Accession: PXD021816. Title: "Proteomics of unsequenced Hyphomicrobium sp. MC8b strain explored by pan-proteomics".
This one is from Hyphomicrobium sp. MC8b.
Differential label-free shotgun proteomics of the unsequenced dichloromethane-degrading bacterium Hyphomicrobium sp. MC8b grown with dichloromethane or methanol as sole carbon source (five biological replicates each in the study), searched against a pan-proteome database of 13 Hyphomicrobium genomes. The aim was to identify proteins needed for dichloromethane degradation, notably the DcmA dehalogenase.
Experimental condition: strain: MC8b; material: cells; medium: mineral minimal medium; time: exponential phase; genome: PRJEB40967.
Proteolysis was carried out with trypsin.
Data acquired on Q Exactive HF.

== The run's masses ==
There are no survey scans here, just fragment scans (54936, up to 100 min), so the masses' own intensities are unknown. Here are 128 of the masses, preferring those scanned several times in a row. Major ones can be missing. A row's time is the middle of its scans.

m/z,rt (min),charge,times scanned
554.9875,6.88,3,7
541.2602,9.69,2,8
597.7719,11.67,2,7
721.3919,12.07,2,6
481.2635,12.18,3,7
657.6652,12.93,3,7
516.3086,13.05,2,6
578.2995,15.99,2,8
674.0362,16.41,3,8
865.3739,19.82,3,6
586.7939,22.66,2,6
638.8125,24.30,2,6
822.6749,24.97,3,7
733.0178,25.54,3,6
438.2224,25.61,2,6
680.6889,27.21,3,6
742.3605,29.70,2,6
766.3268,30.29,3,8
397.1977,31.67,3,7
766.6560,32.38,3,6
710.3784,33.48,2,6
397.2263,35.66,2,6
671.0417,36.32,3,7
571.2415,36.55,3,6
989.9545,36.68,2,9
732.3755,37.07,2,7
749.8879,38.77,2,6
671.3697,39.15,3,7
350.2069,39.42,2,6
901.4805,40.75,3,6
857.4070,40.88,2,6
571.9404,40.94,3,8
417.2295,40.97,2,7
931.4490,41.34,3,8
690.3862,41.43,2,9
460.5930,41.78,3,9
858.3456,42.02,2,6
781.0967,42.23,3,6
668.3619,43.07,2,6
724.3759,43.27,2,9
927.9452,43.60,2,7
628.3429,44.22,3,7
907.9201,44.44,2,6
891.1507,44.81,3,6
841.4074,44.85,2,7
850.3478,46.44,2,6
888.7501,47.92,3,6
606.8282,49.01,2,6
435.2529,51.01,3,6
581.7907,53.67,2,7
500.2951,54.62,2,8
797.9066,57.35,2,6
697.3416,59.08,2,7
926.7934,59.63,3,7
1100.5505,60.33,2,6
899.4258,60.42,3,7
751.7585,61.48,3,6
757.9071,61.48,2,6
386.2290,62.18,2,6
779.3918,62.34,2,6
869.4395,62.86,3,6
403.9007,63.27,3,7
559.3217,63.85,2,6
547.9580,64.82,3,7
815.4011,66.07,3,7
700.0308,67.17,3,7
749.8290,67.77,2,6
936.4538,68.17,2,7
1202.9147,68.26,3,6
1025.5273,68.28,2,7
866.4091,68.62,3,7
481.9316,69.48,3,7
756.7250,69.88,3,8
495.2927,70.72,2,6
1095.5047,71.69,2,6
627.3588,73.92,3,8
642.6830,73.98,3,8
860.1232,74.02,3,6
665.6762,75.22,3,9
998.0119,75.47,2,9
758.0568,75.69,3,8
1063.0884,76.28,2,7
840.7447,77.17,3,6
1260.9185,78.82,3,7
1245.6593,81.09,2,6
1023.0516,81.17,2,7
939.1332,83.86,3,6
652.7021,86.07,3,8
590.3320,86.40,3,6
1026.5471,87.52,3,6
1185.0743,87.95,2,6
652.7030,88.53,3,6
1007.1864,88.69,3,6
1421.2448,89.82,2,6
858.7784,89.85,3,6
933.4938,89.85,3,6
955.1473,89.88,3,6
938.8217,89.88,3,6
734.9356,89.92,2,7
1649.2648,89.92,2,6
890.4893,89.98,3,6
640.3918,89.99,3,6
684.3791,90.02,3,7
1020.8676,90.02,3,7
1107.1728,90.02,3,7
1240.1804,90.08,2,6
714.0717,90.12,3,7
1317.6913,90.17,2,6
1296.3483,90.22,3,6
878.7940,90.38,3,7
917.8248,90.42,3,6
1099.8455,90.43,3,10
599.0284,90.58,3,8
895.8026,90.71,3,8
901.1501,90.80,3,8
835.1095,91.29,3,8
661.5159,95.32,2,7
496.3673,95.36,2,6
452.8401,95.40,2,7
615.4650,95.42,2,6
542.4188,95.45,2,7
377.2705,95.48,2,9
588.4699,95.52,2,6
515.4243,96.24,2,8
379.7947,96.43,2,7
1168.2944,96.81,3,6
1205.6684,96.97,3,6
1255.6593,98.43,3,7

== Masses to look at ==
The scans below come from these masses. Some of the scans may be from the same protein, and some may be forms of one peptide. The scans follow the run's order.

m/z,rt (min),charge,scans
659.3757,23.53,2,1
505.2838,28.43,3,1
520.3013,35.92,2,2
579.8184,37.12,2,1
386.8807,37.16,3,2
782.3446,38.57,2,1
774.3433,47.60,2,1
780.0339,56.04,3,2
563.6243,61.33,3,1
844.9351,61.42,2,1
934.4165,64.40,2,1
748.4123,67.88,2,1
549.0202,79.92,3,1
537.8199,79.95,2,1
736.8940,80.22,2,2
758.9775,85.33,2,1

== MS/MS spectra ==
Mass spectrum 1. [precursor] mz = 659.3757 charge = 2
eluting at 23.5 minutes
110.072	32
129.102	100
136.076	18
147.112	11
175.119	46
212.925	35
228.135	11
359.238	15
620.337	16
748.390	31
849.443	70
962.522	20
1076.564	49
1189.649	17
Possible sequences: {"KLNITQSTVSAR": "99%"}
Fragment assignments:
ion	m/z
y8	849.443
y10	1076.564
y1	175.119
y7	748.390
y9	962.522
y11	1189.649
y6	620.337
int. LN	228.135

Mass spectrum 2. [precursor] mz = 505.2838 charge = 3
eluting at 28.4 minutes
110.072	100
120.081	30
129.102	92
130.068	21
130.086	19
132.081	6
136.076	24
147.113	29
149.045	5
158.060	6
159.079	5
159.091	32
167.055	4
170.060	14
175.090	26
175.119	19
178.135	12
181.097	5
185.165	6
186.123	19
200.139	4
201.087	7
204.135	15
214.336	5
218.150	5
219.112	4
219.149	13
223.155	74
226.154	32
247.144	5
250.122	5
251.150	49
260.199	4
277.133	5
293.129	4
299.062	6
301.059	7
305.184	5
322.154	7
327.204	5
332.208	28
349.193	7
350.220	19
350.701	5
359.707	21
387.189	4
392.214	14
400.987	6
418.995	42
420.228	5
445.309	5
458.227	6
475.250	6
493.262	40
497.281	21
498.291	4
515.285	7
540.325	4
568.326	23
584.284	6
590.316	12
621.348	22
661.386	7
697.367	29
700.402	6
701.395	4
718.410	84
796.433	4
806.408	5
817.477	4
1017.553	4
Possible sequences: {"HIVFAEVPKTSTGK": "99%"}
Fragment assignments:
ion	m/z
H immonium	110.072
y1-H2O	129.102
y7	718.410
a2	223.155
b2	251.150
y5	493.262
int. PK	226.154
F immonium	120.081
y1	147.113
b6	697.367
b3-H2O	332.208
b5	568.326
y6	621.348
y7^2	359.707
b4	497.281
b3	350.220
y1-NH3	130.086
y2-H2O	186.123
y2	204.135
y4	392.214
int. VF-CO	219.149
b6^2	349.193
int. PKTST	515.285
int. AE	201.087
y5-H2O	475.250
y7-H2O	700.402
y3	305.184
y7-H2O^2	350.701
int. VF	247.144
int. PKT	327.204
b7	796.433
y10	1017.553
y8	817.477
int. FA	219.112
y7-NH3	701.395

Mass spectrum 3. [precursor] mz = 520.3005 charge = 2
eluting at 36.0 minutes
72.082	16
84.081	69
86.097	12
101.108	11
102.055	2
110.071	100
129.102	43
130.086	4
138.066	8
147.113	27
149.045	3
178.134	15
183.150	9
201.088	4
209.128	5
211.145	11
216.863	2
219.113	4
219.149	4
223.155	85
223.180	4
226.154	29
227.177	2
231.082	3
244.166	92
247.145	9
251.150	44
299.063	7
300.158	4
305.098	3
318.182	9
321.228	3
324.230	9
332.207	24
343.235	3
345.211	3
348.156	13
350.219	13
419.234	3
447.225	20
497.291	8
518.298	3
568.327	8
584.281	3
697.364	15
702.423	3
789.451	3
Against scan 2, this peptide measures about 474.24 Da lighter. The peaks in common include that scan's b2, b3, b4, b5, b6 and y1. Shifted by that mass: scan 2's y7 to 244.166 (y2 here), y8 to 343.235 (y3 here).
Possible sequences: {"HIVFAEVPK": "99%"}
Fragment assignments:
ion	m/z
H immonium	110.071
y2	244.166
a2	223.155
K-NH3 immonium	84.081
b2	251.150
y1-H2O	129.102
y2-H2O	226.154
y1	147.113
b3-H2O	332.207
int. VFAE	447.225
V immonium	72.082
b6	697.364
int. FAE	348.156
b3	350.219
L/I immonium	86.097
K immonium	101.108
int. VFA	318.182
int. VF	247.145
b5	568.327
b4	497.291
y1-NH3	130.086
int. FA	219.113
int. AE	201.088
int. VF-CO	219.149
int. AEV	300.158
y3	343.235
y7	789.451
E immonium	102.055

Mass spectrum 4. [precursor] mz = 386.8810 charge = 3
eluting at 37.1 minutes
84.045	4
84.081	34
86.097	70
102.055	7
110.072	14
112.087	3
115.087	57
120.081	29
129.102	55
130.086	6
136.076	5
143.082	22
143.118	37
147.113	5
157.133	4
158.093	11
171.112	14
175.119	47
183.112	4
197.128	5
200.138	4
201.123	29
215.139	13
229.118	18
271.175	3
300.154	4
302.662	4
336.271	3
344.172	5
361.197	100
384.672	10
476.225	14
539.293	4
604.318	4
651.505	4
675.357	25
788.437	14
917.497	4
Possible sequences: {"AAVELAKDWR": "99%"}
Fragment assignments:
ion	m/z
y2	361.197
L/I immonium	86.097
a2	115.087
y1	175.119
int. AV-CO	143.118
K-NH3 immonium	84.081
int. VE-CO	201.123
y5	675.357
b2	143.082
int. VE	229.118
y3	476.225
y6	788.437
int. AV	171.112
y1-NH3	158.093
E immonium	102.055
y2-NH3	344.172
y7	917.497
y4	604.318
int. AK	200.138
y4^2	302.662
int. AVE	300.154
E-H2O immonium	84.045
R-NH3 immonium	112.087

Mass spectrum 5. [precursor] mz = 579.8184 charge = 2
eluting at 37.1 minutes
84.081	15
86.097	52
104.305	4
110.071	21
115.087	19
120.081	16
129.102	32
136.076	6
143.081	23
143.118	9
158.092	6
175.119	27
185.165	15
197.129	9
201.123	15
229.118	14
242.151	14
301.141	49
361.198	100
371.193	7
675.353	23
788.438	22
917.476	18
The same neutral mass as scan 4, in a different charge state and at about the same time. Recurring here: that scan's b2, y1, y2, y5, y6 and y7.
Possible sequences: {"AAVELAKDWR": "99%"}
Fragment assignments:
ion	m/z
y2	361.198
L/I immonium	86.097
y1	175.119
b2	143.081
y5	675.353
y6	788.438
a2	115.087
y7	917.476
K-NH3 immonium	84.081
int. VE-CO	201.123
b3	242.151
int. VE	229.118
b4	371.193
y1-NH3	158.092

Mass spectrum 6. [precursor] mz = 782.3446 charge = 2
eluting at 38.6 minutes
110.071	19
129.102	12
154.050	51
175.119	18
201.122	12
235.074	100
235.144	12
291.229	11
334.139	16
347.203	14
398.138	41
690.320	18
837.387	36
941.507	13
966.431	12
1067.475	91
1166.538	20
Possible sequences: {"SM(ox)YVTEFNNDTAR": "99%"}
Fragment assignments:
ion	m/z
b2	235.074
y9	1067.475
b3	398.138
y7	837.387
y10	1166.538
y1	175.119
y6	690.320
b3-CH4SO	334.139
y3	347.203
y8	966.431
int. VT	201.122

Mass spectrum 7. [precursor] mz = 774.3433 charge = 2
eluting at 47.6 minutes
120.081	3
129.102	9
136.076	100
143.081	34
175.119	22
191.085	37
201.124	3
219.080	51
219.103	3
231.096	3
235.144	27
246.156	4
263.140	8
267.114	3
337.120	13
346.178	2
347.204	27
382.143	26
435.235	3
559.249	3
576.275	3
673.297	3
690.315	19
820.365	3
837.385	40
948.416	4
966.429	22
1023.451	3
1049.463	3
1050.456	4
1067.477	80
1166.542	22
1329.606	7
Against scan 6, this peptide measures about 16.00 Da lighter. The peaks in common include scan 6's y1, y3, y6, y7, y8, y9 and y10. Shifted by that mass: that scan's b3 to 382.143.
Possible sequences: {"SMYVTEFNNDTAR": "99%"}
Fragment assignments:
ion	m/z
Y immonium	136.076
y9	1067.477
b2	219.080
y7	837.385
a2	191.085
y3	347.204
int. YV-CO	235.144
b3	382.143
y8	966.429
y10	1166.542
y1	175.119
y6	690.315
int. YV	263.140
y11	1329.606
y8-H2O	948.416
y2	246.156
y9-NH3	1050.456
F immonium	120.081
int. TE	231.096
int. VT	201.124
y6-NH3	673.297
y7-NH3	820.365
y9-H2O	1049.463
y5	576.275
y5-NH3	559.249

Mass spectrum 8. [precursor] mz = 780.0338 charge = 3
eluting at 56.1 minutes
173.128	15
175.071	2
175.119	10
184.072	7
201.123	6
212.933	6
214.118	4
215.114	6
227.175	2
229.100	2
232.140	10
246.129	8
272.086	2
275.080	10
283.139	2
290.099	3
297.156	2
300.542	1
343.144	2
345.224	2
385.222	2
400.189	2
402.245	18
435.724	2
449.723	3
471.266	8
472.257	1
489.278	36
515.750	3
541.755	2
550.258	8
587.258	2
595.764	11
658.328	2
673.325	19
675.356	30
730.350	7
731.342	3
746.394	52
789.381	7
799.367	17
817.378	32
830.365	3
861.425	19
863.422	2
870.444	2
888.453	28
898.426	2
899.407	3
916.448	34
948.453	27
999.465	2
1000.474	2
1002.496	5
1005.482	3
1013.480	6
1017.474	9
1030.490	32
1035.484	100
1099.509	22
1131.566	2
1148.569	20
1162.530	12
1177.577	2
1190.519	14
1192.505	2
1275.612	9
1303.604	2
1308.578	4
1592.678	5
Possible sequences: {"SLNRSDGSVNC(cam)ISSDALC(cam)GLGR": "99%"}
Fragment assignments:
ion	m/z
y10	1035.484
y7	746.394
b9	916.448
b8	817.378
b10	1030.490
y6	675.356
a9	888.453
y9	948.453
y11	1148.569
y8	861.425
b6	673.325
y4	402.245
b8-H2O	799.367
a2	173.128
b11	1190.519
a11	1162.530
b11^2	595.764
y1	175.119
y2	232.140
int. NC(cam)	275.080
a12	1275.612
y10-H2O	1017.474
b4	471.266
b7	730.350
a8	789.381
y2-NH3	215.114
b2	201.123
a10	1002.496
int. VN	214.118
b9-H2O^2	449.723
b10^2	515.750
int. SSD	290.099
b8-H2O^2	400.189
y4-NH3	385.222
int. SSD-H2O	272.086
b12	1303.604
b3-H2O	297.156
y6-NH3	658.328
y3	345.224
int. SS	175.071

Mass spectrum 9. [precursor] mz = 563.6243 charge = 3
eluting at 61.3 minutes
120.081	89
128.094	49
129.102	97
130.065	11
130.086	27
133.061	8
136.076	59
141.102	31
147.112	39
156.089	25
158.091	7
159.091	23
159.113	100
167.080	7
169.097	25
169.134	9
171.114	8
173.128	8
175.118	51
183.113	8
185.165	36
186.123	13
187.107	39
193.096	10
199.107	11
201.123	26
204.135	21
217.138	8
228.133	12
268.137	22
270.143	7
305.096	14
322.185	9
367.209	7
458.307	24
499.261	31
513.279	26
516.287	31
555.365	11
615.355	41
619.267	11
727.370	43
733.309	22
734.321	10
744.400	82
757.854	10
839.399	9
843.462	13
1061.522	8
Possible sequences: {"APTFSDNLVEVQRVN": "99%"}
Fragment assignments:
ion	m/z
F immonium	120.081
y6	744.400
y6-NH3	727.370
y5	615.355
y4-NH3	499.261
y4	516.287
a2	141.102
int. EVQR	513.279
b2	169.097
b7	733.309
y7	843.462
b6	619.267
y1	133.061
b3	270.143

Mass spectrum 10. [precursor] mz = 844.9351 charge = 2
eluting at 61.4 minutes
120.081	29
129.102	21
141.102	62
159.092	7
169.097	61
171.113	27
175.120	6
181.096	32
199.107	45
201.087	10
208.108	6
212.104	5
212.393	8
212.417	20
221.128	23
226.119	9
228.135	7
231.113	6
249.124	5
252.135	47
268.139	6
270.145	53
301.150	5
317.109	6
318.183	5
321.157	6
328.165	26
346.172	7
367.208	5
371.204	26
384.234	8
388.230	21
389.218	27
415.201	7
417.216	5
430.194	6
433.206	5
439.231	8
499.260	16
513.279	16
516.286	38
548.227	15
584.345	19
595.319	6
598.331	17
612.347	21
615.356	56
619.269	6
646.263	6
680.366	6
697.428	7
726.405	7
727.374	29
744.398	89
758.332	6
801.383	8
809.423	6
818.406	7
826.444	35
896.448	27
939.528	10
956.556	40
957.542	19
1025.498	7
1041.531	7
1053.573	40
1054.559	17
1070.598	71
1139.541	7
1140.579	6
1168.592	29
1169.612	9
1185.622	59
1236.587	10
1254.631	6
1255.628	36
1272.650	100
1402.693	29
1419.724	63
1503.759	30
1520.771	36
Same neutral mass as scan 9, in a different charge state and at about the same time. Shared peaks include scan 9's b2, b3, b6, y4, y5 and y6.
Possible sequences: {"APTFSDNLVEVQRVN": "99%"}
Fragment assignments:
ion	m/z
y11	1272.650
y6	744.398
y9	1070.598
y12	1419.724
a2	141.102
b2	169.097
y10	1185.622
y5	615.356
b3	270.145
b3-H2O	252.135
int. PT	199.107
y9-NH3	1053.573
y8	956.556
y4	516.286
y11-NH3	1255.628
y13	1520.771
y7-NH3	826.444
int. PT-H2O	181.096
y13-NH3	1503.759
y12-NH3	1402.693
y10-NH3	1168.592
F immonium	120.081
y6-NH3	727.374
int. PT-CO	171.113
a4	389.218
y3-NH3	371.204
int. TF-CO	221.128
y3	388.230
y5-NH3	598.331
int. EVQR	513.279
y4-NH3	499.260
y8-NH3	939.528
int. VQR	384.234
int. NL	228.135
y11-H2O	1254.631
int. SDNL	430.194
int. TF-H2O	231.113
int. SDN	317.109
y14^2	809.423
b6	619.269
b4	417.216
int. PTFS	433.206
int. TF	249.124
Probable second peptide in the scan: GDKVAIIWEGDNPNESEQITYR (3+, m/z 845.41): y1 175.120, b3 301.150, y3 439.231, b7 697.428, y7 896.448, y10 1236.587

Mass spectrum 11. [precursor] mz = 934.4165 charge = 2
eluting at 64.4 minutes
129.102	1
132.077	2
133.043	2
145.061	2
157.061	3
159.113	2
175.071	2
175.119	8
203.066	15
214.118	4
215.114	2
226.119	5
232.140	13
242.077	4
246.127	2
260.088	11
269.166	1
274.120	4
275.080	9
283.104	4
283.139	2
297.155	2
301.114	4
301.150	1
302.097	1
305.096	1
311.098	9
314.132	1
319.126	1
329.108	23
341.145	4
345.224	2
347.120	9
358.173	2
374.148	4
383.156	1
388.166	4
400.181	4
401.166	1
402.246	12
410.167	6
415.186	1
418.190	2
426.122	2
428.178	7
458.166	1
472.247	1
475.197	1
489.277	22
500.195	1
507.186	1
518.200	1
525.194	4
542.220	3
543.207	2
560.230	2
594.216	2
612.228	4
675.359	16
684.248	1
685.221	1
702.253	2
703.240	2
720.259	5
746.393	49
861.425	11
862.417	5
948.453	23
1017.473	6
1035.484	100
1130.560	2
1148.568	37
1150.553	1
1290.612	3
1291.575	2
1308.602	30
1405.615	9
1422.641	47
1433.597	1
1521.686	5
Against scan 8, the neutral mass is about 470.26 Da lighter. Recurring here: that scan's y3, y4, y6, y7, y8, y9, y10 and y11. Shifted by that mass: that scan's b6 to 203.066 (b2 here), b7 to 260.088 (b3 here), b8 to 347.120 (b4 here), b10 to 560.230 (b6 here), b11 to 720.259 (b7 here).
Possible sequences: {"SDGSVNC(cam)ISSDALC(cam)GLGR": "99%"}
Fragment assignments:
ion	m/z
y10	1035.484
y7	746.393
y13	1422.641
y11	1148.568
y12	1308.602
b4-H2O	329.108
y9	948.453
y6	675.359
b2	203.066
y2	232.140
y4	402.246
b3	260.088
y8	861.425
int. NC(cam)	275.080
y13-NH3	1405.615
b4	347.120
y1	175.119
b5-H2O	428.178
y10-H2O	1017.473
b7	720.259
int. VNC(cam)	374.148
int. NC(cam)I	388.166
b3-H2O	242.077
int. VN	214.118
int. C(cam)I	274.120
b6-H2O	542.220
y11-H2O	1130.560
int. C(cam)I-CO	246.127
int. GSVN	358.173
a2	175.071
b7-NH3	703.240
b7-H2O	702.253
y3	345.224
b6-NH3	543.207
b6	560.230
int. SVN-H2O	283.139
int. GS	145.061
C(cam) immonium	133.043
y2-NH3	215.114
y12-NH3	1291.575
a4	319.126
int. NC(cam)IS	475.197
int. SVN	301.150

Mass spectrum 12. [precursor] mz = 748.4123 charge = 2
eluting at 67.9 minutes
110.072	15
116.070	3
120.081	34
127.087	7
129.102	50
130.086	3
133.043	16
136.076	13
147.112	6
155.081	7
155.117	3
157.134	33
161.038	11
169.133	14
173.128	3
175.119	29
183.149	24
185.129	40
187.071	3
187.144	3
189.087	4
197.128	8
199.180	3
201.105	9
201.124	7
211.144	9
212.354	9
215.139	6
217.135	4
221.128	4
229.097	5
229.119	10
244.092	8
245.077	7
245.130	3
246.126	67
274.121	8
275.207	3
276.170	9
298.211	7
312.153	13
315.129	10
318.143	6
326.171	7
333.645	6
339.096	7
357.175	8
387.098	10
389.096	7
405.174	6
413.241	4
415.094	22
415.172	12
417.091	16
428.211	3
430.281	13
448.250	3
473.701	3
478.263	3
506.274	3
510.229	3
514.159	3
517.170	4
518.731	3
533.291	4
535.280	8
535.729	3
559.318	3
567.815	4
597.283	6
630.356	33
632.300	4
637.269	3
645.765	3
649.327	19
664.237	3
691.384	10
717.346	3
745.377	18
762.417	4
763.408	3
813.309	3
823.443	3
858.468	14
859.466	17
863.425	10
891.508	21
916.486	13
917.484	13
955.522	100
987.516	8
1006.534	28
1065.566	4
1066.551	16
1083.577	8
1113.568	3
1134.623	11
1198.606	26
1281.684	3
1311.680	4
Possible sequences: {"ALIDQPLDAEAIAR": "90%", "ALLDQPLDAEAIAR": "5%"}
Leucine and isoleucine cannot be told apart here.
Fragment assignments, assuming the first:
ion	m/z
y9	955.522
b2	185.129
a2	157.134
y6	630.356
y1	175.119
y11	1198.606
y7	745.377
b10	1066.551
y8	858.468
y4	430.281
y10	1083.577
int. IDQ	357.175
b3	298.211
int. PLD	326.171
y10-H2O^2	533.291
b4	413.241
y12	1311.680
y10-H2O	1065.566
y5	559.318
y9^2	478.263

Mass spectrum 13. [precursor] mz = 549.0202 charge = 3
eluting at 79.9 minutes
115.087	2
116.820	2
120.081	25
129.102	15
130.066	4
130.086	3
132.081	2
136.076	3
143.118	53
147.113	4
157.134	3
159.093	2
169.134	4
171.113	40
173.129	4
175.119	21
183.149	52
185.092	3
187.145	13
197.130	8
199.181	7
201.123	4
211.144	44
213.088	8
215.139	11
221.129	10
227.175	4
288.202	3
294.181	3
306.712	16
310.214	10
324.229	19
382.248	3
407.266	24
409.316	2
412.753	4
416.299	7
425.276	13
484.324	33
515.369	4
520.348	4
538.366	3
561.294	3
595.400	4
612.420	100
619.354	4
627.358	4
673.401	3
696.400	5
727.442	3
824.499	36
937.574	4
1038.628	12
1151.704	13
Possible sequences: {"AVLPIITIPDPVLRK": "99%"}
Fragment assignments:
ion	m/z
y5	612.420
a2	143.118
int. LP-CO	183.149
int. LP	211.144
b2	171.113
y7	824.499
int. LPI	324.229
y5^2	306.712
y1-H2O	129.102
y10	1151.704
int. IT-CO	187.145
int. PIIT	425.276
y9	1038.628
int. IT	215.139
int. VLP	310.214
int. PD	213.088
int. PV	197.130
y3	416.299
int. II-CO	199.181
y5-NH3	595.400
int. II	227.175
int. PV-CO	169.134
y4	515.369
y1	147.113
y7^2	412.753
y8	937.574
int. PD-CO	185.092
y6	727.442
y1-NH3	130.086

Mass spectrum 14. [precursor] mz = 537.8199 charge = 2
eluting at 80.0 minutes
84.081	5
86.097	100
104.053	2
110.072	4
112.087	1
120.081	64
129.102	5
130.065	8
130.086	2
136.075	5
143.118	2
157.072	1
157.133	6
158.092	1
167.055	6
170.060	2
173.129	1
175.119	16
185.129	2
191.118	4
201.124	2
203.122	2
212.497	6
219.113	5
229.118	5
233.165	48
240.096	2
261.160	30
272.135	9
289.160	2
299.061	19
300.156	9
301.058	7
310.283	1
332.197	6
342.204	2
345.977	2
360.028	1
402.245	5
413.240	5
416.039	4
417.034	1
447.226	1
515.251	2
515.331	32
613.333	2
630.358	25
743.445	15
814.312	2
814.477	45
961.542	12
Possible sequences: none found

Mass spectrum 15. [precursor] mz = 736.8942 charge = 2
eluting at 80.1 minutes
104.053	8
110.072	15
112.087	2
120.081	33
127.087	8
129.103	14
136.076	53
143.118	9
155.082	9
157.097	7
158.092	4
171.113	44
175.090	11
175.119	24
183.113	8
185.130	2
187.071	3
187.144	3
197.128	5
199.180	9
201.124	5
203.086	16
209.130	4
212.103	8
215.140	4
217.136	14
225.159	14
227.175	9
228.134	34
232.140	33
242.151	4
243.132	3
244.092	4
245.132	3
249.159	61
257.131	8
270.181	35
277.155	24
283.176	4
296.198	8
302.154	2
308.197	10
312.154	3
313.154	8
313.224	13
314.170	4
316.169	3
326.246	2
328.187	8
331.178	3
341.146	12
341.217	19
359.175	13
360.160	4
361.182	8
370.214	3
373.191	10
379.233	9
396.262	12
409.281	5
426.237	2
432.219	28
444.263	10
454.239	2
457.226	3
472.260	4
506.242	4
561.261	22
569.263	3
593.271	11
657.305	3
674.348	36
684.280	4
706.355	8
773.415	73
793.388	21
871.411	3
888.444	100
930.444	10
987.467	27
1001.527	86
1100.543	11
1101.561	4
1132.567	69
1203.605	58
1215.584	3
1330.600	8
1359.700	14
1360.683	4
Possible sequences: {"IGVAMIDVLEAEGR": "99%"}
Fragment assignments:
ion	m/z
y8	888.444
y9	1001.527
y7	773.415
y10	1132.567
y11	1203.605
b2	171.113
y6	674.348
b3	270.181
int. GVA	228.134
y2	232.140
y4	432.219
y1	175.119
y5	561.261
b4	341.217
int. AM	203.086
int. GV-CO	129.103
y13	1359.700
int. MI-CO	217.136
a4	313.224
int. GVAM	359.175
int. AM-CO	175.090
a5	444.263
a2	143.118
y3	361.182
int. IDV	328.187
M immonium	104.053
int. GV	157.097
b5	472.260
int. LE-CO	215.140
int. MID	360.160
int. LEA	314.170
y1-NH3	158.092
y8-NH3	871.411
int. MI	245.132
int. AMI	316.169
int. LE	243.132
int. EG	187.071
int. VAM	302.154
R-NH3 immonium	112.087
Probable second peptide in the scan: YIFPGGELDDIGHSIAAM(ox)ER (3+, m/z 736.35): b2 277.155, y5 593.271, y6 706.355, y7 793.388, y8 930.444, y9 987.467, y11 1215.584, y12 1330.600

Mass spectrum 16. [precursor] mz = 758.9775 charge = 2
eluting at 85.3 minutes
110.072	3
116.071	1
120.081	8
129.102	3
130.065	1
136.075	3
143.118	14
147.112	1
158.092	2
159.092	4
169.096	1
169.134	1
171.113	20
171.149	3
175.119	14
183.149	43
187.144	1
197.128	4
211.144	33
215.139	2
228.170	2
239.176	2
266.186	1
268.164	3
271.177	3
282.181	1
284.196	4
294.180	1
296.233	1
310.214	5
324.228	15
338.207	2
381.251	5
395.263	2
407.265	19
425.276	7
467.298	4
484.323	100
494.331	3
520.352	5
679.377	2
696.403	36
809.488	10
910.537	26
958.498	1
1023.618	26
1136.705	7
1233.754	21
Compared with scan 13, this peptide measures about 128.10 Da lighter. Shared peaks include scan 13's b2. Shifted by that mass: that scan's y5 to 484.323 (y4 here), y7 to 696.403 (y6 here), y8 to 809.488 (y7 here), y9 to 910.537 (y8 here), y10 to 1023.618 (y9 here).
Possible sequences: {"AVLPIITIPDPVLR": "99%"}
Fragment assignments:
ion	m/z
y4	484.323
int. LP-CO	183.149
y6	696.403
int. LP	211.144
y8	910.537
y9	1023.618
y11	1233.754
b2	171.113
int. LPI	324.228
a2	143.118
y1	175.119
y7	809.488
int. PIIT	425.276
y10	1136.705
int. VLP	310.214
b4	381.251
y4-NH3	467.298
int. PV	197.128
b3	284.196
b5	494.331
y2-NH3	271.177
y1-NH3	158.092
y6-NH3	679.377
int. IT	215.139
int. PV-CO	169.134
int. IT-CO	187.144
b3-H2O	266.186

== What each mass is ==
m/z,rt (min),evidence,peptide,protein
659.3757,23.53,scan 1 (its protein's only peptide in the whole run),KLNITQSTVSAR,"DNA-binding transcriptional regulator, LysR family (A0A1I7N1U2) (rests on one peptide)"
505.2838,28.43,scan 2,HIVFAEVPKTSTGK,3-methylmercaptopropionyl-CoA ligase (A0A1I7NLV0)
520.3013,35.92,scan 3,HIVFAEVPK,3-methylmercaptopropionyl-CoA ligase (A0A1I7NLV0)
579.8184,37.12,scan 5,AAVELAKDWR,hslV
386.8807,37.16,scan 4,AAVELAKDWR,hslV
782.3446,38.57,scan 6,SM(ox)YVTEFNNDTAR,-
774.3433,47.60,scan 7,SMYVTEFNNDTAR,-
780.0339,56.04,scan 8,SLNRSDGSVNC(cam)ISSDALC(cam)GLGR,Molybdopterin dinucleotide-binding region (N0BCX9)
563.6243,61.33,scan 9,APTFSDNLVEVQRVN,Molybdopterin dinucleotide-binding region (N0BCX9)
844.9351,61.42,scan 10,APTFSDNLVEVQRVN,Molybdopterin dinucleotide-binding region (N0BCX9)
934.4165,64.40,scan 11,SDGSVNC(cam)ISSDALC(cam)GLGR,Molybdopterin dinucleotide-binding region (N0BCX9)
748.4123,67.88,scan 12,ALIDQPLDAEAIAR,hslV
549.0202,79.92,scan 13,AVLPIITIPDPVLRK,def
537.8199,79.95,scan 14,not assigned,-
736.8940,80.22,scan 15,IGVAMIDVLEAEGR,-
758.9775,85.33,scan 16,AVLPIITIPDPVLR,def

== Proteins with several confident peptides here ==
- Scans 2 and 3: 2 peptides of 3-methylmercaptopropionyl-CoA ligase (SAMN04488557_2622, A0A1I7NLV0, Hyphomicrobium facile). These scans cover residues 515-528 of its 541 residues.
- Scans 4, 5 and 12: 2 peptides of ATP-dependent protease subunit HslV (hslV, A0A1I7NT76, Hyphomicrobium facile). These scans cover residues 89-98 and 150-163 of its 189 residues.
- Scans 8, 9, 10 and 11: 3 peptides of Molybdopterin dinucleotide-binding region (HYPDE_31478, N0BCX9, Hyphomicrobium denitrificans). These scans cover residues 674-710 of its 710 residues.
- Scans 13 and 16: 2 peptides of Peptide deformylase (def, A0A1I7MVK3, Hyphomicrobium facile). These scans cover residues 2-16 of its 171 residues.